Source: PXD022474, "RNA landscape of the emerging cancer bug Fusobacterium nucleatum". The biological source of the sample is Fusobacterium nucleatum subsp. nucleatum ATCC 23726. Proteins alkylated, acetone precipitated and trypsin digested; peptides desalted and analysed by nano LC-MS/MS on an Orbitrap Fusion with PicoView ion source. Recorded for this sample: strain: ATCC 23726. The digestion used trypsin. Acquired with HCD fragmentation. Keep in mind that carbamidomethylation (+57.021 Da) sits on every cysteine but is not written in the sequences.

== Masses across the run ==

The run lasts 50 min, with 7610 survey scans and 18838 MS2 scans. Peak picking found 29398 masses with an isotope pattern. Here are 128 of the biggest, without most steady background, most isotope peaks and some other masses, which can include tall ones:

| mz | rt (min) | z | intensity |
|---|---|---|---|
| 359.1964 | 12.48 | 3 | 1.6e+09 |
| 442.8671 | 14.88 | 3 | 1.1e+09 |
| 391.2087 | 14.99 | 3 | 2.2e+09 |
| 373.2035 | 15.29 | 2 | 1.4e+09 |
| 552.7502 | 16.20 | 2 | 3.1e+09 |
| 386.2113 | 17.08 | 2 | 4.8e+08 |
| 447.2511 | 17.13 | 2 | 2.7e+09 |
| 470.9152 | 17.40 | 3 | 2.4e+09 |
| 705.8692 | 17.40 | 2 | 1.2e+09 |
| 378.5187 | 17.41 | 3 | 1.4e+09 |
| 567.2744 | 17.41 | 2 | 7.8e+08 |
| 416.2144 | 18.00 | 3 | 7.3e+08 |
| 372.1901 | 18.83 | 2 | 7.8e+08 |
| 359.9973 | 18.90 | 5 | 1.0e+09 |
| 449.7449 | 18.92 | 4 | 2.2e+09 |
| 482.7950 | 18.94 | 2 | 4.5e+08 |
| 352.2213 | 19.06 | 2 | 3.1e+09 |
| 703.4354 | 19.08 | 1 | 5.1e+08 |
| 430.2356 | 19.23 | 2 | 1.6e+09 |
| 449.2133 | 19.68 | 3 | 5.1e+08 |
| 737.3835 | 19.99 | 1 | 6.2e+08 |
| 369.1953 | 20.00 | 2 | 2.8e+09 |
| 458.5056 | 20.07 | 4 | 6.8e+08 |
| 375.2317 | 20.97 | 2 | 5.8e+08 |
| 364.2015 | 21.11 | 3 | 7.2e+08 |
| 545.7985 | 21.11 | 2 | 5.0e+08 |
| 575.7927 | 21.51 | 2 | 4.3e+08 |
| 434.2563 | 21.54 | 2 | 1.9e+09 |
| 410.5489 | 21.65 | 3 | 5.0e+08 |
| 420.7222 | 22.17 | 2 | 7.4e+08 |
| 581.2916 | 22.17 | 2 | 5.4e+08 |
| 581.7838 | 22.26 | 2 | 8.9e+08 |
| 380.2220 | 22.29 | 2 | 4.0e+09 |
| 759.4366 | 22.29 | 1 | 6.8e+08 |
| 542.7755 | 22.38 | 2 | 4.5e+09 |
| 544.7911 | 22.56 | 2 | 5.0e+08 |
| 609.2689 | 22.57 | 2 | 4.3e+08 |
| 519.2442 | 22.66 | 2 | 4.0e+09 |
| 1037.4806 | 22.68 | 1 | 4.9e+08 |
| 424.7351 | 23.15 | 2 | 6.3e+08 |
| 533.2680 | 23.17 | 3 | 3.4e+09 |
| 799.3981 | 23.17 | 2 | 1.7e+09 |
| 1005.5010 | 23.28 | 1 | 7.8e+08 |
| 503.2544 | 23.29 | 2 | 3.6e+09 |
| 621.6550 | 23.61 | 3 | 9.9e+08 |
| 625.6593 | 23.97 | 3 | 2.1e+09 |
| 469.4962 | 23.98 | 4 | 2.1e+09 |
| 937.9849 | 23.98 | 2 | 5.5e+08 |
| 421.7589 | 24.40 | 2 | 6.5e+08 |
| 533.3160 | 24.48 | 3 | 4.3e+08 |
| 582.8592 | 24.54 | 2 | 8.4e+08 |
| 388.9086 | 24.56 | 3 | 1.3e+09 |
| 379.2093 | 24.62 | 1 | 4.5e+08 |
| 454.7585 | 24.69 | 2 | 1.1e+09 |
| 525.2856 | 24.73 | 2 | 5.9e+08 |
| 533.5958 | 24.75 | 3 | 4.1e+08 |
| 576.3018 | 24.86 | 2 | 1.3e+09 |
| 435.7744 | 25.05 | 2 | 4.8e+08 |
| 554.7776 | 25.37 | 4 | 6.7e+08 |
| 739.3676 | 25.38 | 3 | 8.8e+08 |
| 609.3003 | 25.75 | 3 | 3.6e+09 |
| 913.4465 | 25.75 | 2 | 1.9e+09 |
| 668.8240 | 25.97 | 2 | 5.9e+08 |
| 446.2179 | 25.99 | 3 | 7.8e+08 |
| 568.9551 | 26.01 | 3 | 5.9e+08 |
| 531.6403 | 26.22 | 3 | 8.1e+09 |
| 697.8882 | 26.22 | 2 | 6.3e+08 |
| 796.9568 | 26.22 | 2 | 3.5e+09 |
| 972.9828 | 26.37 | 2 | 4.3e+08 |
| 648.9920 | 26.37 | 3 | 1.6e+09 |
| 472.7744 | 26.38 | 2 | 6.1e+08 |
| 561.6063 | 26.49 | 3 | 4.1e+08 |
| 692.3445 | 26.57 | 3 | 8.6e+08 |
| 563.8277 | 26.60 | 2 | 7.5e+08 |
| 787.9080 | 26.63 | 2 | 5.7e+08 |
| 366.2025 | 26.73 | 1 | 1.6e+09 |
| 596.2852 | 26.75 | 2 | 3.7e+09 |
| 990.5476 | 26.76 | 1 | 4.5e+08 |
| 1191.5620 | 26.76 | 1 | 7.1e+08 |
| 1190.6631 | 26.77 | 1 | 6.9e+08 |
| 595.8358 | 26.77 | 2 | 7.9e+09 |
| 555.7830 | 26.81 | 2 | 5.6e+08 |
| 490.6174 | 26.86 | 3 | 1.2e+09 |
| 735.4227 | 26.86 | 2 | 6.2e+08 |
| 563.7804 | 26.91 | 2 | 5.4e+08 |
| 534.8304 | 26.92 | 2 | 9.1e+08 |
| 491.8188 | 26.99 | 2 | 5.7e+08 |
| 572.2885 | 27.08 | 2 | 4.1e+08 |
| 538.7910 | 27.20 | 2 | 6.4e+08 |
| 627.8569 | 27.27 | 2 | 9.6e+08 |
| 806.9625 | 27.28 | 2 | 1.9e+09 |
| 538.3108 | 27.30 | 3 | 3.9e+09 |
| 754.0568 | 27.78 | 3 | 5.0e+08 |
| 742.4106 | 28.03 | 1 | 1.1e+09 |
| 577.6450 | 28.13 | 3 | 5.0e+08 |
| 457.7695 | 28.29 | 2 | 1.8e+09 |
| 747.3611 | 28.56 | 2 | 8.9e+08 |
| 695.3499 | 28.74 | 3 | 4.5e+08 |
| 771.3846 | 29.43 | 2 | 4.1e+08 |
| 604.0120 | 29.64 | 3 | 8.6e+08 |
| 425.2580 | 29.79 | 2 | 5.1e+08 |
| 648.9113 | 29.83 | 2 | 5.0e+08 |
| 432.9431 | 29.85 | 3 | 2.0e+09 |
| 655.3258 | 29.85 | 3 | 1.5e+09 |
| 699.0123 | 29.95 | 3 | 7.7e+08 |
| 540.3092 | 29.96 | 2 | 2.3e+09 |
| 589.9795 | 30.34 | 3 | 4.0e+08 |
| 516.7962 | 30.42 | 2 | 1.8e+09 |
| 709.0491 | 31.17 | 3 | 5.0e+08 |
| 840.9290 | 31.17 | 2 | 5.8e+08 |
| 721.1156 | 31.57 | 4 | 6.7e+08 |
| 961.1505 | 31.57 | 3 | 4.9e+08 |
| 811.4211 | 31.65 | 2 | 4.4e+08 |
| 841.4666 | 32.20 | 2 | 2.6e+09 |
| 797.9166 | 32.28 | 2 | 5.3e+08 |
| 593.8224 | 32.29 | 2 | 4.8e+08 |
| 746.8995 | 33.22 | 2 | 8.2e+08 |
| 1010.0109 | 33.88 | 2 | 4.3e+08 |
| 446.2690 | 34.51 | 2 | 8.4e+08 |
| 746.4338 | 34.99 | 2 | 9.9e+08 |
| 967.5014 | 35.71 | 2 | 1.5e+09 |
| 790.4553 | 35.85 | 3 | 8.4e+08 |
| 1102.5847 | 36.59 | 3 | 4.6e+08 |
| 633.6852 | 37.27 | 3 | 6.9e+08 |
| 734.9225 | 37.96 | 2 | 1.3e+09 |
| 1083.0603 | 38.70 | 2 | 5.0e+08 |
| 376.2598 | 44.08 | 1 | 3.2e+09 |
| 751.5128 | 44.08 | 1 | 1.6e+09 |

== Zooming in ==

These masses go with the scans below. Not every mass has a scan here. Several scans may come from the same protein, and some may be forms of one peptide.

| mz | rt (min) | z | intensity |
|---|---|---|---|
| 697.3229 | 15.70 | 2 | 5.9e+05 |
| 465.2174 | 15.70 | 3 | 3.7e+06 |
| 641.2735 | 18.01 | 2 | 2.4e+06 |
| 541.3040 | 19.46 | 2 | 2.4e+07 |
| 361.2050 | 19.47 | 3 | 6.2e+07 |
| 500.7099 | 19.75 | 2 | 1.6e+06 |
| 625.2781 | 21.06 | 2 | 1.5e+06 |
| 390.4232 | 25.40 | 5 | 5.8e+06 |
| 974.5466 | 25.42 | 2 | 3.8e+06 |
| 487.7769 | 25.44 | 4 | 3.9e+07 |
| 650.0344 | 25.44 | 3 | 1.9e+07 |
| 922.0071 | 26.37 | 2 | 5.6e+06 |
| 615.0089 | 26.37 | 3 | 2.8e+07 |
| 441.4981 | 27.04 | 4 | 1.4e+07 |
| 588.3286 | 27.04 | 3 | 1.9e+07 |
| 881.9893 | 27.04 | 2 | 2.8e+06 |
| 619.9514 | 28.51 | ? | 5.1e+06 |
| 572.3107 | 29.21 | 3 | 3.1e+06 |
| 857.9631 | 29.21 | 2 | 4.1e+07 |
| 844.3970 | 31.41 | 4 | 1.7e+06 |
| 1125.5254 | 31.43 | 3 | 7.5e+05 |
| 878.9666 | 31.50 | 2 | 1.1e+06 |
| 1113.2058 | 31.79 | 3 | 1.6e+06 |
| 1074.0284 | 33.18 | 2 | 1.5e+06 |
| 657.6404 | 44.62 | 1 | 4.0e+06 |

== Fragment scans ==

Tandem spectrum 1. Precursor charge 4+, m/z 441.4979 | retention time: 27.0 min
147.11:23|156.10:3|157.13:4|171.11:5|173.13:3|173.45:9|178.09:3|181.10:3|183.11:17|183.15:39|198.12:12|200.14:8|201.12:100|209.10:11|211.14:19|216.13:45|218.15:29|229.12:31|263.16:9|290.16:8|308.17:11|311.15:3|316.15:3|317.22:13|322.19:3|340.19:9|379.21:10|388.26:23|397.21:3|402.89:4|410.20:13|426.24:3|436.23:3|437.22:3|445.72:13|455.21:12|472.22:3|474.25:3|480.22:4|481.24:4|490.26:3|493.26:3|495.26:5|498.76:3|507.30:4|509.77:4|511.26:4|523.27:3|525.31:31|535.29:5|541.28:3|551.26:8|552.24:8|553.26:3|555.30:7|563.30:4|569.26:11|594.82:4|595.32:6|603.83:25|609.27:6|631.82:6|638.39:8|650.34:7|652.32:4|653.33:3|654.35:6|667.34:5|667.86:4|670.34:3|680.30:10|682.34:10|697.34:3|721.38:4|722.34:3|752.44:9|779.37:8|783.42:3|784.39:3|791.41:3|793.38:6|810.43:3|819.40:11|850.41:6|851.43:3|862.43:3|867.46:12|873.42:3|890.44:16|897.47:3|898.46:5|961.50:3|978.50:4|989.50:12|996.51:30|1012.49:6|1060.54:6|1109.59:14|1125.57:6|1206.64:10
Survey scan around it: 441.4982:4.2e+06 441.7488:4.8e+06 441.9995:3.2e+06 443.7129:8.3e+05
Best hit: IDLSKPLEDNIHAVAK (0.99)
Identified fragments:
y1 147.11
y2 218.15
y3 317.22
y4 388.26
y5 525.31
y5++ 263.16
y6 638.39
y7 752.44
y8 867.46
y9 996.51
y9++ 498.76
y10 1109.59
y10++ 555.30
y11 1206.64
y11++ 603.83
y11+++ 402.89
b2 229.12
b10 1125.57
b10++ 563.30
y2-H2O 200.14
y9-H2O 978.50
y11-H2O++ 594.82
y11-NH3++ 595.32
a2 201.12
internal-AV 171.11
internal-PL-CO 183.15
internal-SK-H2O 198.12
internal-HA 209.10
internal-PL 211.14
internal-SK 216.13
internal-HAV 308.17
internal-DLS 316.15
internal-IHA 322.19
internal-PLE 340.19
internal-HAVA 379.21
internal-NIHA 436.23
internal-PLED 455.21
internal-DNIH 480.22
internal-PLEDN 569.26
internal-PLEDNI 682.34

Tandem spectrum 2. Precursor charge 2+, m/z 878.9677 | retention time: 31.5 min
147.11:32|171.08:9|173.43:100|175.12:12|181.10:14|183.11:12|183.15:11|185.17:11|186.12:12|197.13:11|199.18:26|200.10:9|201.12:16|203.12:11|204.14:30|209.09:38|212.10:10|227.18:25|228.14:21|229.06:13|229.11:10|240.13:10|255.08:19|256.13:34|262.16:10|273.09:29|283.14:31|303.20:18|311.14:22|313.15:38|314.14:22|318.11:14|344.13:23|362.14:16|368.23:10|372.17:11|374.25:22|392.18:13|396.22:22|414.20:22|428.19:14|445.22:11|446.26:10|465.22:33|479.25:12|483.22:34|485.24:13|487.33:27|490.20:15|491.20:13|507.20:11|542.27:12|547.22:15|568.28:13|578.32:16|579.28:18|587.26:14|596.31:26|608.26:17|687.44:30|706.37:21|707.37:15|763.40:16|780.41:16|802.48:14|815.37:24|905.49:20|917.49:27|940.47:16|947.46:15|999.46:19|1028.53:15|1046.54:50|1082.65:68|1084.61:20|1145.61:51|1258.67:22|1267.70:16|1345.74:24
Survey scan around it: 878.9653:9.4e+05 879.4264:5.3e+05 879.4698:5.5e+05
Best hit: [Acetyl]-M[Oxidation]TAQGQPNAITVLAVGK (0.90)
Identified fragments:
y1 147.11
y2 204.14
y3 303.20
y4 374.25
y5 487.33
y7 687.44
y11 1082.65
b3 362.14
b4 490.20
b5 547.22
b2-H2O 273.09
b3-H2O 344.13
b5-CH4SO 483.22

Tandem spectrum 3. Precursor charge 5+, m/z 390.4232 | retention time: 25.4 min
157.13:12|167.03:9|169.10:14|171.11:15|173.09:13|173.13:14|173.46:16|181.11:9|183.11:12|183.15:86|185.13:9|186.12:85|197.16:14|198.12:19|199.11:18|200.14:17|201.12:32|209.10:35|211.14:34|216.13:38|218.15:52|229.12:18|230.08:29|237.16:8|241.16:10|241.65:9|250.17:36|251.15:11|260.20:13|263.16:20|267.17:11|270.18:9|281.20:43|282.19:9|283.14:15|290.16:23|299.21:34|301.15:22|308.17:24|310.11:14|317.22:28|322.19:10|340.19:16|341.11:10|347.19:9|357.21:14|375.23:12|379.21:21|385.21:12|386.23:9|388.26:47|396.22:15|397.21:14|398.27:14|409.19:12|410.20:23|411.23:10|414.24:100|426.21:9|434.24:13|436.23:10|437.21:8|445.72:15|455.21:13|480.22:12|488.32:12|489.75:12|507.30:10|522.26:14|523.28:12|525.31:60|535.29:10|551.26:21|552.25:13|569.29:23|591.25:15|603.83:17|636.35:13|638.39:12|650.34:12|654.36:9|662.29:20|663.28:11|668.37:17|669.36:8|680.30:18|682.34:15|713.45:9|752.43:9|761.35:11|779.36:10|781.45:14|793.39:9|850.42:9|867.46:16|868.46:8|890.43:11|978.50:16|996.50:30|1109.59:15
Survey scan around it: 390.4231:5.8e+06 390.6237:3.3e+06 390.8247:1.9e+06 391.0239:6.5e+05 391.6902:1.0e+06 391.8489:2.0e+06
Relative to scan 1, the neutral mass is about 185.12 Da heavier. Shared peaks include that scan's y4, y5, y5++, y6, y8, y9, y10 and y11++. Moved by the same mass: that scan's b2 to 414.24 (b4 here).
Best hit: GKIDLSKPLEDNIHAVAK (0.99)
Identified fragments:
y2 218.15
y3 317.22
y4 388.26
y5 525.31
y5++ 263.16
y6 638.39
y8 867.46
y8++ 434.24
y9 996.50
y10 1109.59
y11++ 603.83
b2 186.12
b3 299.21
b4 414.24
y2-H2O 200.14
y2-NH3 201.12
y9-H2O 978.50
y9-H2O++ 489.75
b2-NH3 169.10
b3-H2O 281.20
b4-H2O 396.22
b4-NH3++ 199.11
internal-HAV 308.17
internal-IHA 322.19
internal-PLE 340.19
internal-KID 357.21
internal-HAVA 379.21
internal-NIHA 436.23
internal-PLED 455.21
internal-DNIH 480.22
internal-PLEDNI 682.34

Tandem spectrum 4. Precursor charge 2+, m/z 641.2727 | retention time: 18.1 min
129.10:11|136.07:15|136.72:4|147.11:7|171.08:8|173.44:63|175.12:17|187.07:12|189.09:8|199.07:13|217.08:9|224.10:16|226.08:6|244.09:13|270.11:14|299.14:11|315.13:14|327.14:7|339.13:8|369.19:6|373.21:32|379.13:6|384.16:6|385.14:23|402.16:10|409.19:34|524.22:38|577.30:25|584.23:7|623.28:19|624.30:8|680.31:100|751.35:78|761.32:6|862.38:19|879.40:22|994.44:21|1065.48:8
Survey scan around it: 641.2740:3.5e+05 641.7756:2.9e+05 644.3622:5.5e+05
Best hit: ESADQAGVDAM[Dioxidation]R (0.85)
Identified fragments:
y1 175.12
y3 409.19
y4 524.22
y5 623.28
y6 680.31
y7 751.35
y8 879.40
y9 994.44
y10 1065.48
b2 217.08
y8-NH3 862.38
b2-H2O 199.07
b3-H2O 270.11
b4-H2O 385.14
b6-H2O 584.23
a2 189.09
internal-DQ 244.09

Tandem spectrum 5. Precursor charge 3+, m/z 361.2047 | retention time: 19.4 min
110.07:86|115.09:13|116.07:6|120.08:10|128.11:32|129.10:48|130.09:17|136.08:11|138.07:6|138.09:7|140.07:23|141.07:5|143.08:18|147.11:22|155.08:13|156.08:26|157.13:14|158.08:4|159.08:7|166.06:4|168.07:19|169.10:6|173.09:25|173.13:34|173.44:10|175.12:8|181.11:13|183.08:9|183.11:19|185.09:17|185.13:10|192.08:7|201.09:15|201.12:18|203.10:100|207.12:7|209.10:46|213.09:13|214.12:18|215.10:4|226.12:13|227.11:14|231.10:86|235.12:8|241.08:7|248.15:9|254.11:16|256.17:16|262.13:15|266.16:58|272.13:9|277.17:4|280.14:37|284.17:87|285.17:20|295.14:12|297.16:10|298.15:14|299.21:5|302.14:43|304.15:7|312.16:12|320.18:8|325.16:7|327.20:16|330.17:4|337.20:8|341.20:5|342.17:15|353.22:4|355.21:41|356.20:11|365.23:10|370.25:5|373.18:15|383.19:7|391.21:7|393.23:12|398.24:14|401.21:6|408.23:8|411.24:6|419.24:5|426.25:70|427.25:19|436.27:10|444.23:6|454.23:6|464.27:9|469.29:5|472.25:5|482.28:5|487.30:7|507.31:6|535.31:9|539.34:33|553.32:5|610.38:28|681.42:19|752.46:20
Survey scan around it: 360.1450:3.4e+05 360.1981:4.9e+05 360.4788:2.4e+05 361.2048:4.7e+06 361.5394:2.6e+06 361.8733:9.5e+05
Best hit: VTEAAALAAHK (0.99)
Identified fragments:
y1 147.11
y2 284.17
y3 355.21
y4 426.25
y5 539.34
y6 610.38
y7 681.42
y7++ 341.20
y8 752.46
b2 201.12
b3 330.17
b4 401.21
b5 472.25
y1-H2O 129.10
y1-NH3 130.09
y2-H2O 266.16
y3-H2O 337.20
y4-H2O 408.23
b2-H2O 183.11
b3-H2O 312.16
b4-H2O 383.19
b5-H2O 454.23
a2 173.13
internal-AAA 214.12
internal-EAA-H2O 254.11
internal-AAL 256.17
internal-EAA 272.13
internal-AAH 280.14
internal-TEA 302.14
internal-AAAL 327.20
internal-LAAH 393.23
immonium H 110.07

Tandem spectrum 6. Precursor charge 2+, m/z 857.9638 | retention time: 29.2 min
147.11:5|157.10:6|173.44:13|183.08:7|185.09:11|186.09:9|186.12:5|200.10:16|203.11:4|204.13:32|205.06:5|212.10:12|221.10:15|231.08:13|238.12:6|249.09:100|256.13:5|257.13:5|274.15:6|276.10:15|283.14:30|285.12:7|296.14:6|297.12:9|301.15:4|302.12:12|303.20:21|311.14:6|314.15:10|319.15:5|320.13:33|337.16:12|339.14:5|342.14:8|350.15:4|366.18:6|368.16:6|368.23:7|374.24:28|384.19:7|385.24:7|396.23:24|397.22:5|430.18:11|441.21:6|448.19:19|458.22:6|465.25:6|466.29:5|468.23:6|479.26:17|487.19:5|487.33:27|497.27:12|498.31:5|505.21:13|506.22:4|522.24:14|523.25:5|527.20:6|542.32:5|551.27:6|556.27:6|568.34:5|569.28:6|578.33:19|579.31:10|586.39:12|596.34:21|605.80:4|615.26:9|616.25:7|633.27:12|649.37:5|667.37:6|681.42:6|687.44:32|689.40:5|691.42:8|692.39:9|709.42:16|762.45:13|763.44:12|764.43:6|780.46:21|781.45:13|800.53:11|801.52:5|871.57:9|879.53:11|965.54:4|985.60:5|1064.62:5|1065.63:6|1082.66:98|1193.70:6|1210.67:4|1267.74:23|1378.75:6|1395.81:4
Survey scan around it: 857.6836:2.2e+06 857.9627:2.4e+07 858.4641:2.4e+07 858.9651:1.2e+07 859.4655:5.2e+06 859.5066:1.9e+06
Against scan 2, this peptide measures about 42.01 Da lighter. Shared peaks include that scan's y1, y2, y3, y4, y5, y7 and y11. Moved by the same mass: that scan's b3 to 320.13, b4 to 448.19, b5 to 505.21.
Best hit: M[Oxidation]TAQGQPNAITVLAVGK (0.99)
Identified fragments:
y1 147.11
y2 204.13
y3 303.20
y4 374.24
y5 487.33
y6 586.39
y7 687.44
y8 800.53
y9 871.57
y10 985.60
y11 1082.66
y13 1267.74
y14 1395.81
b2 249.09
b3 320.13
b4 448.19
b5 505.21
b6 633.27
y2-H2O 186.12
y11-NH3 1065.63
y12-NH3 1193.70
y14-NH3 1378.75
y14-H2O++ 689.40
b2-CH4SO 185.09
b2-H2O 231.08
b3-CH4SO 256.13
b3-H2O 302.12
b4-CH4SO 384.19
b4-H2O 430.18
b5-CH4SO 441.21
b5-H2O 487.19
b6-H2O 615.26
b6-NH3 616.25
a2 221.10
internal-VG 157.10
internal-QG 186.09
internal-AQ 200.10
internal-PN 212.10
internal-AQG 257.13
internal-GQP 283.14
internal-TAQ 301.15
internal-QGQ 314.15
internal-AITV 385.24
internal-PNAI 396.23
internal-PNAIT 497.27
internal-PNAITV 596.34

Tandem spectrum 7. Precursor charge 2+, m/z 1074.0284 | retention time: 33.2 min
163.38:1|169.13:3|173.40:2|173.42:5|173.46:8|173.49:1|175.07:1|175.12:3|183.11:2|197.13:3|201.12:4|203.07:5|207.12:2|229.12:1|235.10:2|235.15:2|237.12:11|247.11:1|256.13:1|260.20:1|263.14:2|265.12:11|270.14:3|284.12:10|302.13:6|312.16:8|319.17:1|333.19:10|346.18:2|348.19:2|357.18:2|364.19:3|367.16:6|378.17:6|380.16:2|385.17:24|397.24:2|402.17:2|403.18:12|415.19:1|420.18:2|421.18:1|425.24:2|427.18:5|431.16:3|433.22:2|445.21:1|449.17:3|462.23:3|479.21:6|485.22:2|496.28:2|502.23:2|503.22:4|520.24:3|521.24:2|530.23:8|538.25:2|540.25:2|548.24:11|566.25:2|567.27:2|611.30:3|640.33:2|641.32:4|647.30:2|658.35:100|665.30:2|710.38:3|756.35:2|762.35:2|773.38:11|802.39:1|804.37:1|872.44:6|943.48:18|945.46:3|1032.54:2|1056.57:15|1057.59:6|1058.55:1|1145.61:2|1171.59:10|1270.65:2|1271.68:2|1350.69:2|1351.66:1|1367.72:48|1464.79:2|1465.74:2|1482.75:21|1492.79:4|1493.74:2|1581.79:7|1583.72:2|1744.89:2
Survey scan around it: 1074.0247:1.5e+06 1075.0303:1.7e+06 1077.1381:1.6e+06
Best hit: DSVTYVDPVDIAVDPVEGTR (0.99)
Identified fragments:
y1 175.12
y3 333.19
y4 462.23
y6 658.35
y7 773.38
y8 872.44
y9 943.48
y10 1056.57
y11 1171.59
y13 1367.72
y14 1482.75
y16 1744.89
b2 203.07
b3 302.13
b4 403.18
b5 566.25
y4-NH3 445.21
y6-NH3 641.32
y7-NH3 756.35
y13-NH3 1350.69
b3-H2O 284.12
b4-H2O 385.17
b5-H2O 548.24
b6-H2O 647.30
a2 175.07
a5 538.25
internal-PV-CO 169.13
internal-VT-H2O 183.11
internal-PV 197.13
internal-VT 201.12
internal-DI 229.12
internal-TY-CO 237.12
internal-TY-H2O 247.11
internal-TY 265.12
internal-VDP 312.16
internal-VTY-H2O 346.18
internal-VTY 364.19
internal-YVD 378.17
internal-PVDI 425.24
internal-DPVD 427.18
internal-TYVD 479.21

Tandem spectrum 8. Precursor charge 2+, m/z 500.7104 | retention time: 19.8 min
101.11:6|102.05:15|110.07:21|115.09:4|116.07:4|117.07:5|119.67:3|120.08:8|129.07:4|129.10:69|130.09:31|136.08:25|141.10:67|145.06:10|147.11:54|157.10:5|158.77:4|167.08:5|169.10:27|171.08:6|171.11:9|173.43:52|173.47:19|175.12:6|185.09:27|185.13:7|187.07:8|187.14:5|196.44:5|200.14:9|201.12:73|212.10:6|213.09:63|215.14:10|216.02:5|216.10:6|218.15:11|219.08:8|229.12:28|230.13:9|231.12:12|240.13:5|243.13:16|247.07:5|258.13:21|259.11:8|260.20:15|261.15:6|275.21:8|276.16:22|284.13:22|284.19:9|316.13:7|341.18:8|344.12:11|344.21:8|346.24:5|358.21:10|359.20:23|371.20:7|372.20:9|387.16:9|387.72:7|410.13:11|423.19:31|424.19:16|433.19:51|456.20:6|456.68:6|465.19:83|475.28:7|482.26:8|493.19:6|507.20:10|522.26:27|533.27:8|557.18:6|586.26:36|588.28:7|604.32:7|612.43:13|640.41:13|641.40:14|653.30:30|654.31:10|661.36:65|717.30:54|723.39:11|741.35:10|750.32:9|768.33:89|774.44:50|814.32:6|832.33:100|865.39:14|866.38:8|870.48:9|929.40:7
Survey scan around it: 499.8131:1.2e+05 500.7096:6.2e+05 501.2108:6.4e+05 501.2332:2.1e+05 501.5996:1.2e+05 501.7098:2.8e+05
Best hit: APDMYM[Oxidation]EK (0.99)
Identified fragments:
y1 147.11
y2 276.16
y3 423.19
y4 586.26
y5 717.30
y6 832.33
y7++ 465.19
b2 169.10
b3 284.13
y1-H2O 129.10
y1-NH3 130.09
y4-CH4SO 522.26
y5-CH4SO 653.30
y6-CH4SO 768.33
y6-H2O 814.32
y7-CH4SO++ 433.19
y7-NH3++ 456.68
a2 141.10
internal-DMYM[Oxidation] 557.18
immonium K 101.11
immonium E 102.05
immonium Y 136.08

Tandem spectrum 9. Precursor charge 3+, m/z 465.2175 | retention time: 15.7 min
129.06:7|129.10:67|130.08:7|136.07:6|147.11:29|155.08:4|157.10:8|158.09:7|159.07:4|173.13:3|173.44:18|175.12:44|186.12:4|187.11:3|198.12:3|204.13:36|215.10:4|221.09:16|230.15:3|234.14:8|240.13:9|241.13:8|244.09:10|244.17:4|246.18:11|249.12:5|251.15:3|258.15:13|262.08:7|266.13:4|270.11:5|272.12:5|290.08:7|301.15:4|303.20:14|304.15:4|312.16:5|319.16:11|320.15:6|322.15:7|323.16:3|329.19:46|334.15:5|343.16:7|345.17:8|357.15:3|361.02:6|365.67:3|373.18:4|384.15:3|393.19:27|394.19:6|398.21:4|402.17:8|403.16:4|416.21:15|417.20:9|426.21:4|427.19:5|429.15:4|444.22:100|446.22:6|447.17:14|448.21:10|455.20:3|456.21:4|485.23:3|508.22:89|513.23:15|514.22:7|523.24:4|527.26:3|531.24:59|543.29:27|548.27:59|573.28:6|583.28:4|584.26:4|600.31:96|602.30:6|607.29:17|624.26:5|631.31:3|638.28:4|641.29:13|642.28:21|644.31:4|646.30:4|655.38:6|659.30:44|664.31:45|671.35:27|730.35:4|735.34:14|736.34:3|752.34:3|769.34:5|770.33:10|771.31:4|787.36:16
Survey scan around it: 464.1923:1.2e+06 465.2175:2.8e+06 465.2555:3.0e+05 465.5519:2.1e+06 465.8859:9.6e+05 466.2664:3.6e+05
Best hit: KESADQAGVDAM[Oxidation]R (0.99)
Identified fragments:
y1 175.12
y2 322.15
y3 393.19
y4 508.22
y5 607.29
y5++ 304.15
y6 664.31
y7 735.34
b2 258.15
b3 345.17
b4 416.21
b5 531.24
b5++ 266.13
b6 659.30
b7++ 365.67
b8 787.36
b8++ 394.19
y1-NH3 158.09
y3-CH4SO 329.19
y4-CH4SO 444.22
y5-CH4SO 543.29
y6-CH4SO 600.31
y6-H2O 646.30
y7-CH4SO 671.35
y12-H2O++ 624.26
b2-H2O 240.13
b4-H2O 398.21
b5-H2O 513.23
b5-NH3 514.22
b6-H2O 641.29
b6-NH3 642.28
b7-NH3++ 357.15
b8-H2O 769.34
b8-NH3 770.33
a2 230.15
a6 631.31
internal-GVD 272.12
internal-AGVD 343.16

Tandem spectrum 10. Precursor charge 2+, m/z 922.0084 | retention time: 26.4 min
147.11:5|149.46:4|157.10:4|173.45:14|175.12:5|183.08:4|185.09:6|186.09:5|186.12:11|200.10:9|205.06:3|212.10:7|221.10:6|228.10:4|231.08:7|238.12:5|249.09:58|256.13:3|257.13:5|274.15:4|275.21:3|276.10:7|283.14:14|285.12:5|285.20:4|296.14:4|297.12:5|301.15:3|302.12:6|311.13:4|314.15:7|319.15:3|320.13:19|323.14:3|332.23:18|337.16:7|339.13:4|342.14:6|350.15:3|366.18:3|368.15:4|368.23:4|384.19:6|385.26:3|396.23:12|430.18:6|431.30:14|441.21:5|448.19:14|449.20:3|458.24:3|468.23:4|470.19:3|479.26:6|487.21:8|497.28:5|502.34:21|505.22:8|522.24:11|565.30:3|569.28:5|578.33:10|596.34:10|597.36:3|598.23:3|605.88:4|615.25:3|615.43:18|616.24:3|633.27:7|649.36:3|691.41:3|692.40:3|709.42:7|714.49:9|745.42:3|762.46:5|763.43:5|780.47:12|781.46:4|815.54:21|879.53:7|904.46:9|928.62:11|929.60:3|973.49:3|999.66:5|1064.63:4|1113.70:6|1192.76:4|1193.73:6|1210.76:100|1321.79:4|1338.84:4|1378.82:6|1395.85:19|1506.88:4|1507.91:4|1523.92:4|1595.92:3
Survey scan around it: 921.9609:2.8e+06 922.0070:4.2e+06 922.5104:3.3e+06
Relative to scan 6, the neutral mass is about 128.09 Da heavier. The peaks in common include that scan's b2, b3, b4, b5, b6 and y1. Shifted by that mass: scan 6's y2 to 332.23 (y3 here), y3 to 431.30 (y4 here), y4 to 502.34 (y5 here), y5 to 615.43 (y6 here), y6 to 714.49 (y7 here).
Best hit: M[Oxidation]TAQGQPNAITVLAVGKK (0.99)
Identified fragments:
y1 147.11
y2 275.21
y3 332.23
y4 431.30
y5 502.34
y6 615.43
y7 714.49
y8 815.54
y9 928.62
y10 999.66
y11 1113.70
y12 1210.76
y12++ 605.88
y13 1338.84
y14 1395.85
y15 1523.92
y15++ 762.46
b2 249.09
b3 320.13
b4 448.19
b5 505.22
b6 633.27
y12-H2O 1192.76
y12-NH3 1193.73
y12-NH3++ 597.36
y13-NH3 1321.79
y14-NH3 1378.82
y15-NH3 1506.88
b2-CH4SO 185.09
b2-H2O 231.08
b3-CH4SO 256.13
b3-H2O 302.12
b4-CH4SO 384.19
b4-H2O 430.18
b5-CH4SO 441.21
b5-H2O 487.21
b6-CH4SO 569.28
b6-H2O 615.25
b6-NH3 616.24
a2 221.10
internal-VG 157.10
internal-QG 186.09
internal-GK 186.12
internal-AQ 200.10
internal-PN 212.10
internal-AQG 257.13
internal-GQP 283.14
internal-VGK 285.20
internal-QGQ 314.15
internal-PNAI 396.23
internal-PNAIT 497.28
internal-PNAITV 596.34

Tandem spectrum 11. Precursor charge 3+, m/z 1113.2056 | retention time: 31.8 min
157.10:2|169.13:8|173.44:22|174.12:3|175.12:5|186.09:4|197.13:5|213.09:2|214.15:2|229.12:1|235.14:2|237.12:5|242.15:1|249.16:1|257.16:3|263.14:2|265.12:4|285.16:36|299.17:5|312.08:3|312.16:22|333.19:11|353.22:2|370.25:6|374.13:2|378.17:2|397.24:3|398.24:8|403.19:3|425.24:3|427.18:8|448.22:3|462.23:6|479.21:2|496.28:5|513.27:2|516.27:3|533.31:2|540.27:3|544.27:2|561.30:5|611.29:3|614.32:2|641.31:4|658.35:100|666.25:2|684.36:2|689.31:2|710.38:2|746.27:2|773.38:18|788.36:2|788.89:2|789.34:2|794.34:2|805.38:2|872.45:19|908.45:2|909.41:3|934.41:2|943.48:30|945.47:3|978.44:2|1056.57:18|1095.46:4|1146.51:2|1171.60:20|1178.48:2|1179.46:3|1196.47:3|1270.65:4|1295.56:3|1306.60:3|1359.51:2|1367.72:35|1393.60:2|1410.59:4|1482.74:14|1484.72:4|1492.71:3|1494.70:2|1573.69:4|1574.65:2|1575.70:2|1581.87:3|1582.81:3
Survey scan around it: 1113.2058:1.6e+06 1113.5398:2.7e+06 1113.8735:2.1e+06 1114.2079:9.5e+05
Against scan 7, the neutral mass is about 1190.55 Da heavier. Shared peaks include scan 7's y6, y7, y8, y9, y10, y11, y13 and y14. Moved by the same mass: that scan's b2 to 1393.60 (b12 here).
Best hit: VGQIYN[Deamidated]EEEKDSVTYVDPVDIAVDPVEGTR (0.90)
Identified fragments:
y1 175.12
y3 333.19
y4 462.23
y6 658.35
y7 773.38
y8 872.45
y9 943.48
y10 1056.57
y11 1171.60
y12 1270.65
y13 1367.72
y13++ 684.36
y14 1482.74
b2 157.10
b3 285.16
b4 398.24
b5 561.30
b7 805.38
b8 934.41
b11 1306.60
b12 1393.60
b5-NH3 544.27
b14-H2O 1575.70
b14-H2O++ 788.36
b27-NH3++ 1494.70
a3 257.16
a4 370.25
internal-PV-CO 169.13
internal-GQ 186.09
internal-PV 197.13
internal-DP 213.09
internal-QI-CO 214.15
internal-DI 229.12
internal-YV-CO 235.14
internal-TY-CO 237.12
internal-QI 242.15
internal-YV 263.14
internal-TY 265.12
internal-GQI 299.17
internal-VDP 312.16
internal-DPVD 427.18
internal-TYVD 479.21
internal-PVDIA 496.28

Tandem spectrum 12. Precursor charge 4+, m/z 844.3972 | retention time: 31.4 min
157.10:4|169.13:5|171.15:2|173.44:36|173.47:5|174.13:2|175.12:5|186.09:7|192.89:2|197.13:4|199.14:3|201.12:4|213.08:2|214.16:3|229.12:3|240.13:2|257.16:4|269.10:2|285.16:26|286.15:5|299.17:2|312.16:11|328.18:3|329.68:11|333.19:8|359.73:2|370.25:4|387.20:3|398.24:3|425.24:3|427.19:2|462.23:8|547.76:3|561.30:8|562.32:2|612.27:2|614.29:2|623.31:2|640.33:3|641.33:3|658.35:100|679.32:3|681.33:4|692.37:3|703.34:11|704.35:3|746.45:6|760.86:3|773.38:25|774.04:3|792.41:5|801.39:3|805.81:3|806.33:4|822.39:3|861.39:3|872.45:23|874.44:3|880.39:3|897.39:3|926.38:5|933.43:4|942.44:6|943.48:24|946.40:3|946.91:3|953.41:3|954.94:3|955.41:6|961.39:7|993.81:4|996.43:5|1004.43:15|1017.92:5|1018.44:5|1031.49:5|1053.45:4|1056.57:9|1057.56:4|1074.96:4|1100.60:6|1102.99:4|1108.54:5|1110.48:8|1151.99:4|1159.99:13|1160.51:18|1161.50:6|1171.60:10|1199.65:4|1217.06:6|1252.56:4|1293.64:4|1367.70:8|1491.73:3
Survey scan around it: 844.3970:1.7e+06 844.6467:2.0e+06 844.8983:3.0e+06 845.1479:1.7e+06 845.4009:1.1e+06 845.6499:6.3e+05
Relative to scan 11, the neutral mass is about 36.96 Da heavier. The peaks in common include scan 11's y4, y6, y7, y8, y9, y10, y11 and y13.
Best hit: VGQIYNEEEKDSVTYVDPVDIAVDPVEGTR, carrying a potassium ion in place of a proton (+37.956 Da) at an undetermined site (0.90)
Identified fragments:
y1 175.12
y3 333.19
y4 462.23
y6 658.35
y6++ 329.68
y7 773.38
y7++ 387.20
y8 872.45
y9 943.48
y10 1056.57
y11 1171.60
y13 1367.70
y14++ 760.86
y17++ 942.44
b2 157.10
b3 285.16
b4 398.24
b5 561.30
b8 933.43
b17++ 1004.43
b20++ 1159.99
y6-H2O 640.33
y6-NH3 641.33
y15-H2O++ 801.39
a3 257.16
a4 370.25
internal-PV-CO 169.13
internal-GQ 186.09
internal-PV 197.13
internal-VT 201.12
internal-DI 229.12
internal-GQI 299.17
internal-PVD 312.16
internal-PVDI 425.24

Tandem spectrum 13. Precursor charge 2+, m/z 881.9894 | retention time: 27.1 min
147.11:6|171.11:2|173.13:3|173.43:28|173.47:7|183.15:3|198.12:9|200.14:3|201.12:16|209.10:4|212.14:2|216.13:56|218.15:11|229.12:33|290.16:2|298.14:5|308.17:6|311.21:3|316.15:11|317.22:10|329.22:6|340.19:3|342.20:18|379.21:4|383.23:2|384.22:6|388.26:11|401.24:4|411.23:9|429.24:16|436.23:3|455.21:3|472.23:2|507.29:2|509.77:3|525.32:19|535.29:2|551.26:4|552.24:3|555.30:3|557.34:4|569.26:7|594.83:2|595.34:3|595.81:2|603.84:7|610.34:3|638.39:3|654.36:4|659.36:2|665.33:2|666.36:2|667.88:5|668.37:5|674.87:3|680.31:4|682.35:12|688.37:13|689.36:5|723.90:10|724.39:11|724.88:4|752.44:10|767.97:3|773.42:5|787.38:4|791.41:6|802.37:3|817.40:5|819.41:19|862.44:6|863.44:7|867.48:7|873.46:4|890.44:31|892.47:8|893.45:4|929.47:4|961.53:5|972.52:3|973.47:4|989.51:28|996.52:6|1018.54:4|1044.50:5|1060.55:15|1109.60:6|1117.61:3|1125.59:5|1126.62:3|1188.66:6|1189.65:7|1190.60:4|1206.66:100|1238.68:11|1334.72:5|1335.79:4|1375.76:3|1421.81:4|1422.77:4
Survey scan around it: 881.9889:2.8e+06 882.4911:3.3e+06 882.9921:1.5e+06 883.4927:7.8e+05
The same neutral mass as scan 1, at another charge and at about the same time. Recurring here: that scan's y6, y7, y8, y9, y10, y10++, y11 and y11++.
Best hit: IDLSKPLEDNIHAVAK (0.99)
Identified fragments:
y1 147.11
y2 218.15
y3 317.22
y4 388.26
y5 525.32
y6 638.39
y7 752.44
y8 867.48
y9 996.52
y10 1109.60
y10++ 555.30
y11 1206.66
y11++ 603.84
y12 1334.72
y12++ 667.88
y13 1421.81
b2 229.12
b3 342.20
b4 429.24
b5 557.34
b10 1125.59
b11 1238.68
b12++ 688.37
b13++ 723.90
b14++ 773.42
y2-H2O 200.14
y11-H2O 1188.66
y11-H2O++ 594.83
y12-NH3++ 659.36
b4-H2O 411.23
a2 201.12
a4 401.24
parent-NH3++ 873.46
internal-AV 171.11
internal-SK-H2O 198.12
internal-SK 216.13
internal-DLS-H2O 298.14
internal-HAV 308.17
internal-LSK-H2O 311.21
internal-DLS 316.15
internal-LSK 329.22
internal-PLE 340.19
internal-HAVA 379.21
internal-NIHA 436.23
internal-PLEDN 569.26
internal-PLEDNI 682.35
y11-H2O++ isotope 595.34
b13++ isotope 724.39

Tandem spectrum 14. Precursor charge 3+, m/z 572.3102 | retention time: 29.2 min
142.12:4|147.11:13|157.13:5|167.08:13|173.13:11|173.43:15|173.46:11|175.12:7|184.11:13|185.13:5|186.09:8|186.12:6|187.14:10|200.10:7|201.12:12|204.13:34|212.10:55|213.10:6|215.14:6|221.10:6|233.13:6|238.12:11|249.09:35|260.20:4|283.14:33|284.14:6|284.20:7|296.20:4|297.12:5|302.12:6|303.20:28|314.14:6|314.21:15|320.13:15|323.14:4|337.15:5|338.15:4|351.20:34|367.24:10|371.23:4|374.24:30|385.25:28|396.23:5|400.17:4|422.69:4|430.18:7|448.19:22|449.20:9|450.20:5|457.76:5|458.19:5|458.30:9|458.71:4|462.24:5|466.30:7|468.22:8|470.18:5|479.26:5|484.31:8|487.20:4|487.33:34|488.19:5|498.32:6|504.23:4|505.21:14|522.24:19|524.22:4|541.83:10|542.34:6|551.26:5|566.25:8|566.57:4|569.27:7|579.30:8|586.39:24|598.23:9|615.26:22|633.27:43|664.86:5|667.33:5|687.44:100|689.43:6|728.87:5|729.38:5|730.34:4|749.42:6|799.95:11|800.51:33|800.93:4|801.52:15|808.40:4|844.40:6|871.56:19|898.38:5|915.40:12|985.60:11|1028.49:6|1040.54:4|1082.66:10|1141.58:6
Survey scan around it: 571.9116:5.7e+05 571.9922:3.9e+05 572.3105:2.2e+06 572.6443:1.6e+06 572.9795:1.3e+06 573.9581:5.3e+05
Same neutral mass as scan 6, at another charge and at about the same time. The peaks in common include that scan's y3, y4, y5, y6, y7, y9, y10 and y11.
Best hit: M[Oxidation]TAQGQPNAITVLAVGK (0.99)
Identified fragments:
y1 147.11
y2 204.13
y3 303.20
y4 374.24
y5 487.33
y6 586.39
y7 687.44
y9 871.56
y10 985.60
y11 1082.66
y11++ 541.83
b2 249.09
b3 320.13
b4 448.19
b5 505.21
b6 633.27
b9 915.40
b10 1028.49
y2-H2O 186.12
b3-H2O 302.12
b4-H2O 430.18
b5-H2O 487.20
b5-NH3 488.19
b6-CH4SO 569.27
b6-H2O 615.26
b9-NH3 898.38
a2 221.10
internal-AI-CO 157.13
internal-TV-CO 173.13
internal-PN-CO 184.11
internal-AI 185.13
internal-QG 186.09
internal-IT-CO 187.14
internal-AQ 200.10
internal-TV 201.12
internal-PN 212.10
internal-IT 215.14
internal-GQP 283.14
internal-VLA 284.20
internal-ITV-H2O 296.20
internal-QGQ 314.14
internal-ITV 314.21
internal-AITV 385.25
internal-PNAI 396.23

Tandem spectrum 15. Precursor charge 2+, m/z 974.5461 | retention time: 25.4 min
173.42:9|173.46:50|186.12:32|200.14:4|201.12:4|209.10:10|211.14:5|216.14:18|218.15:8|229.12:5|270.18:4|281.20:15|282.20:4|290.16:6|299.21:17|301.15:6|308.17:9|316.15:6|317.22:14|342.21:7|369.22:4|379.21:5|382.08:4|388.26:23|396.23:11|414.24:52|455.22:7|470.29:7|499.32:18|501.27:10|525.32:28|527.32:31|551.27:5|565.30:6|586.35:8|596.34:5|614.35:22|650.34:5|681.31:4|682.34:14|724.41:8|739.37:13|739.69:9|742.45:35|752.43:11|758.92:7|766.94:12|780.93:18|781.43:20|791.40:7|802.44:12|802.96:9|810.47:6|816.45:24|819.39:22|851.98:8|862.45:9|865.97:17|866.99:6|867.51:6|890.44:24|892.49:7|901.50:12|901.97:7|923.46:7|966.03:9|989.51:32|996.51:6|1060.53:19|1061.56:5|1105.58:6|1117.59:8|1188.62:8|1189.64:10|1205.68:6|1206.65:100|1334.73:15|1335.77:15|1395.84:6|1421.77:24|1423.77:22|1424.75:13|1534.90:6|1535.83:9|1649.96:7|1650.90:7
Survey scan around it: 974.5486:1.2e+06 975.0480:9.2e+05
The same neutral mass as scan 3, in a different charge state and at about the same time. The peaks in common include that scan's b2, b3, b4, y2, y3, y4, y5 and y9.
Best hit: GKIDLSKPLEDNIHAVAK (0.99)
Identified fragments:
y2 218.15
y3 317.22
y4 388.26
y5 525.32
y7 752.43
y9 996.51
y11 1206.65
y12 1334.73
y13 1421.77
b2 186.12
b3 299.21
b4 414.24
b5 527.32
b6 614.35
b7 742.45
b13 1423.77
b14++ 780.93
b15++ 816.45
b16++ 865.97
b17++ 901.50
y2-H2O 200.14
y2-NH3 201.12
y11-H2O 1188.62
y11-NH3 1189.64
y14-H2O++ 758.92
b3-H2O 281.20
b4-H2O 396.23
b6-H2O 596.34
b17-H2O++ 892.49
a5 499.32
a6 586.35
parent-NH3++ 966.03
internal-HA 209.10
internal-PL 211.14
internal-SK 216.14
internal-ID 229.12
internal-HAV 308.17
internal-IDL 342.21
internal-KIDL 470.29
internal-PLEDNI 682.34

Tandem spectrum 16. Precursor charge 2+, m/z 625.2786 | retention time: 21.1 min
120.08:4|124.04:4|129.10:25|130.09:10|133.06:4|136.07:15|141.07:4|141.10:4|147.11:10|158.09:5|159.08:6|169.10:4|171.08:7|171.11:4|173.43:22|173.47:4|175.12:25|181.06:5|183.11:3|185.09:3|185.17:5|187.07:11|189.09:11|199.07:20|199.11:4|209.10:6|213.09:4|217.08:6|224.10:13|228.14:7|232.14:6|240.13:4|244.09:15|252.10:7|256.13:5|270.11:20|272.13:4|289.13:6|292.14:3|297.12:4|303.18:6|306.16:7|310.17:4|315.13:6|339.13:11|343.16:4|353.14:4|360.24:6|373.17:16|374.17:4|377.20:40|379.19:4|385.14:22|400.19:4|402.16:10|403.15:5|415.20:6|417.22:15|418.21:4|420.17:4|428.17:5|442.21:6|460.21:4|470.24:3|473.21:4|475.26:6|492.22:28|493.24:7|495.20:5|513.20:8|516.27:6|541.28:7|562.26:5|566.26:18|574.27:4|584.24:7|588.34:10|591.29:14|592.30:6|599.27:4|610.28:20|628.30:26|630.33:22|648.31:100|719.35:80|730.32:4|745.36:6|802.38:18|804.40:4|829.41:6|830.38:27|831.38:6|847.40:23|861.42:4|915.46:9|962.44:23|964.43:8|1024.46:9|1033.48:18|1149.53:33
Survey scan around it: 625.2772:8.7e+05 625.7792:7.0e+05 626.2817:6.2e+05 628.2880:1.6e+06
Against scan 4, the neutral mass is about 31.99 Da lighter. Shared peaks include that scan's b2 and y1. Moved by the same mass: scan 4's y3 to 377.20, y4 to 492.22, y5 to 591.29, y6 to 648.31, y7 to 719.35.
Best hit: ESADQAGVDAMR (0.99)
Identified fragments:
y1 175.12
y2 306.16
y3 377.20
y4 492.22
y5 591.29
y6 648.31
y7 719.35
y8 847.40
y9 962.44
y10 1033.48
b2 217.08
b4 403.15
y1-NH3 158.09
y2-NH3 289.13
y5-NH3 574.27
y8-H2O 829.41
y8-NH3 830.38
y8-H2O++ 415.20
y9-NH3++ 473.21
b2-H2O 199.07
b3-H2O 270.11
b4-H2O 385.14
b5-H2O 513.20
b6-H2O 584.24
a2 189.09
internal-SA-H2O 141.07
internal-SA 159.08
internal-AD 187.07
internal-AGV 228.14
internal-DQ 244.09
internal-GVD 272.13
internal-SADQ 402.16

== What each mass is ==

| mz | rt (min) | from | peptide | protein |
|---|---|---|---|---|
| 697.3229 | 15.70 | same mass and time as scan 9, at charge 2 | KESADQAGVDAM[Oxidation]R | glpX |
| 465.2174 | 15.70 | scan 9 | KESADQAGVDAM[Oxidation]R | glpX |
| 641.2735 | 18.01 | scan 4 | ESADQAGVDAM[Dioxidation]R | glpX |
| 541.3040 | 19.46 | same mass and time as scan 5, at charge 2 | VTEAAALAAHK | glpX |
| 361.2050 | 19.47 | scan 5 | VTEAAALAAHK | glpX |
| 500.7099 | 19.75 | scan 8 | APDMYM[Oxidation]EK | glpX |
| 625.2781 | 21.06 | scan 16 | ESADQAGVDAMR | glpX |
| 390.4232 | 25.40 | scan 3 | GKIDLSKPLEDNIHAVAK | glpX |
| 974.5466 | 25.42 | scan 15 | GKIDLSKPLEDNIHAVAK | glpX |
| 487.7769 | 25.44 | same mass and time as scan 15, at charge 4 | GKIDLSKPLEDNIHAVAK | glpX |
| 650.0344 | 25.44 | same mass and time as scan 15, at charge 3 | GKIDLSKPLEDNIHAVAK | glpX |
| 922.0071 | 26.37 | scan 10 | M[Oxidation]TAQGQPNAITVLAVGKK | glpX |
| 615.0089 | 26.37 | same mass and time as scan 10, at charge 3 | M[Oxidation]TAQGQPNAITVLAVGKK | glpX |
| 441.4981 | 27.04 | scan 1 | IDLSKPLEDNIHAVAK | glpX |
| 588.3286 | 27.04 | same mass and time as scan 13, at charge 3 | IDLSKPLEDNIHAVAK | glpX |
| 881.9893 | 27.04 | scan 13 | IDLSKPLEDNIHAVAK | glpX |
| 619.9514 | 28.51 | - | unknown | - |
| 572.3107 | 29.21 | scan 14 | M[Oxidation]TAQGQPNAITVLAVGK | glpX |
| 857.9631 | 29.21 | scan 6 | M[Oxidation]TAQGQPNAITVLAVGK | glpX |
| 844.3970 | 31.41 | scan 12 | VGQIYNEEEKDSVTYVDPVDIAVDPVEGTR plus a potassium ion in place of a proton (+37.956 Da), site not determined | glpX |
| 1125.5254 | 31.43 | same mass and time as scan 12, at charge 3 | VGQIYNEEEKDSVTYVDPVDIAVDPVEGTR + a potassium ion in place of a proton (+37.956 Da) (site open) | glpX |
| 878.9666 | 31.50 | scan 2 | [Acetyl]-M[Oxidation]TAQGQPNAITVLAVGK | glpX |
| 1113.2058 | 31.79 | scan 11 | VGQIYN[Deamidated]EEEKDSVTYVDPVDIAVDPVEGTR | glpX |
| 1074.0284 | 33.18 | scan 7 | DSVTYVDPVDIAVDPVEGTR | glpX |
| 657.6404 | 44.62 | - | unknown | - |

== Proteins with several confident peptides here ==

- Scans 1, 2, 3, 4, 5, 6, 7, 8, 9, 10, 11, 12, 13, 14, 15 and 16: 10 peptides of Fructose-1,6-bisphosphatase (glpX, D5RCD7). These scans cover residues 12-22, 29-41, 72-119, 125-132 and 141-158 of its 346 residues.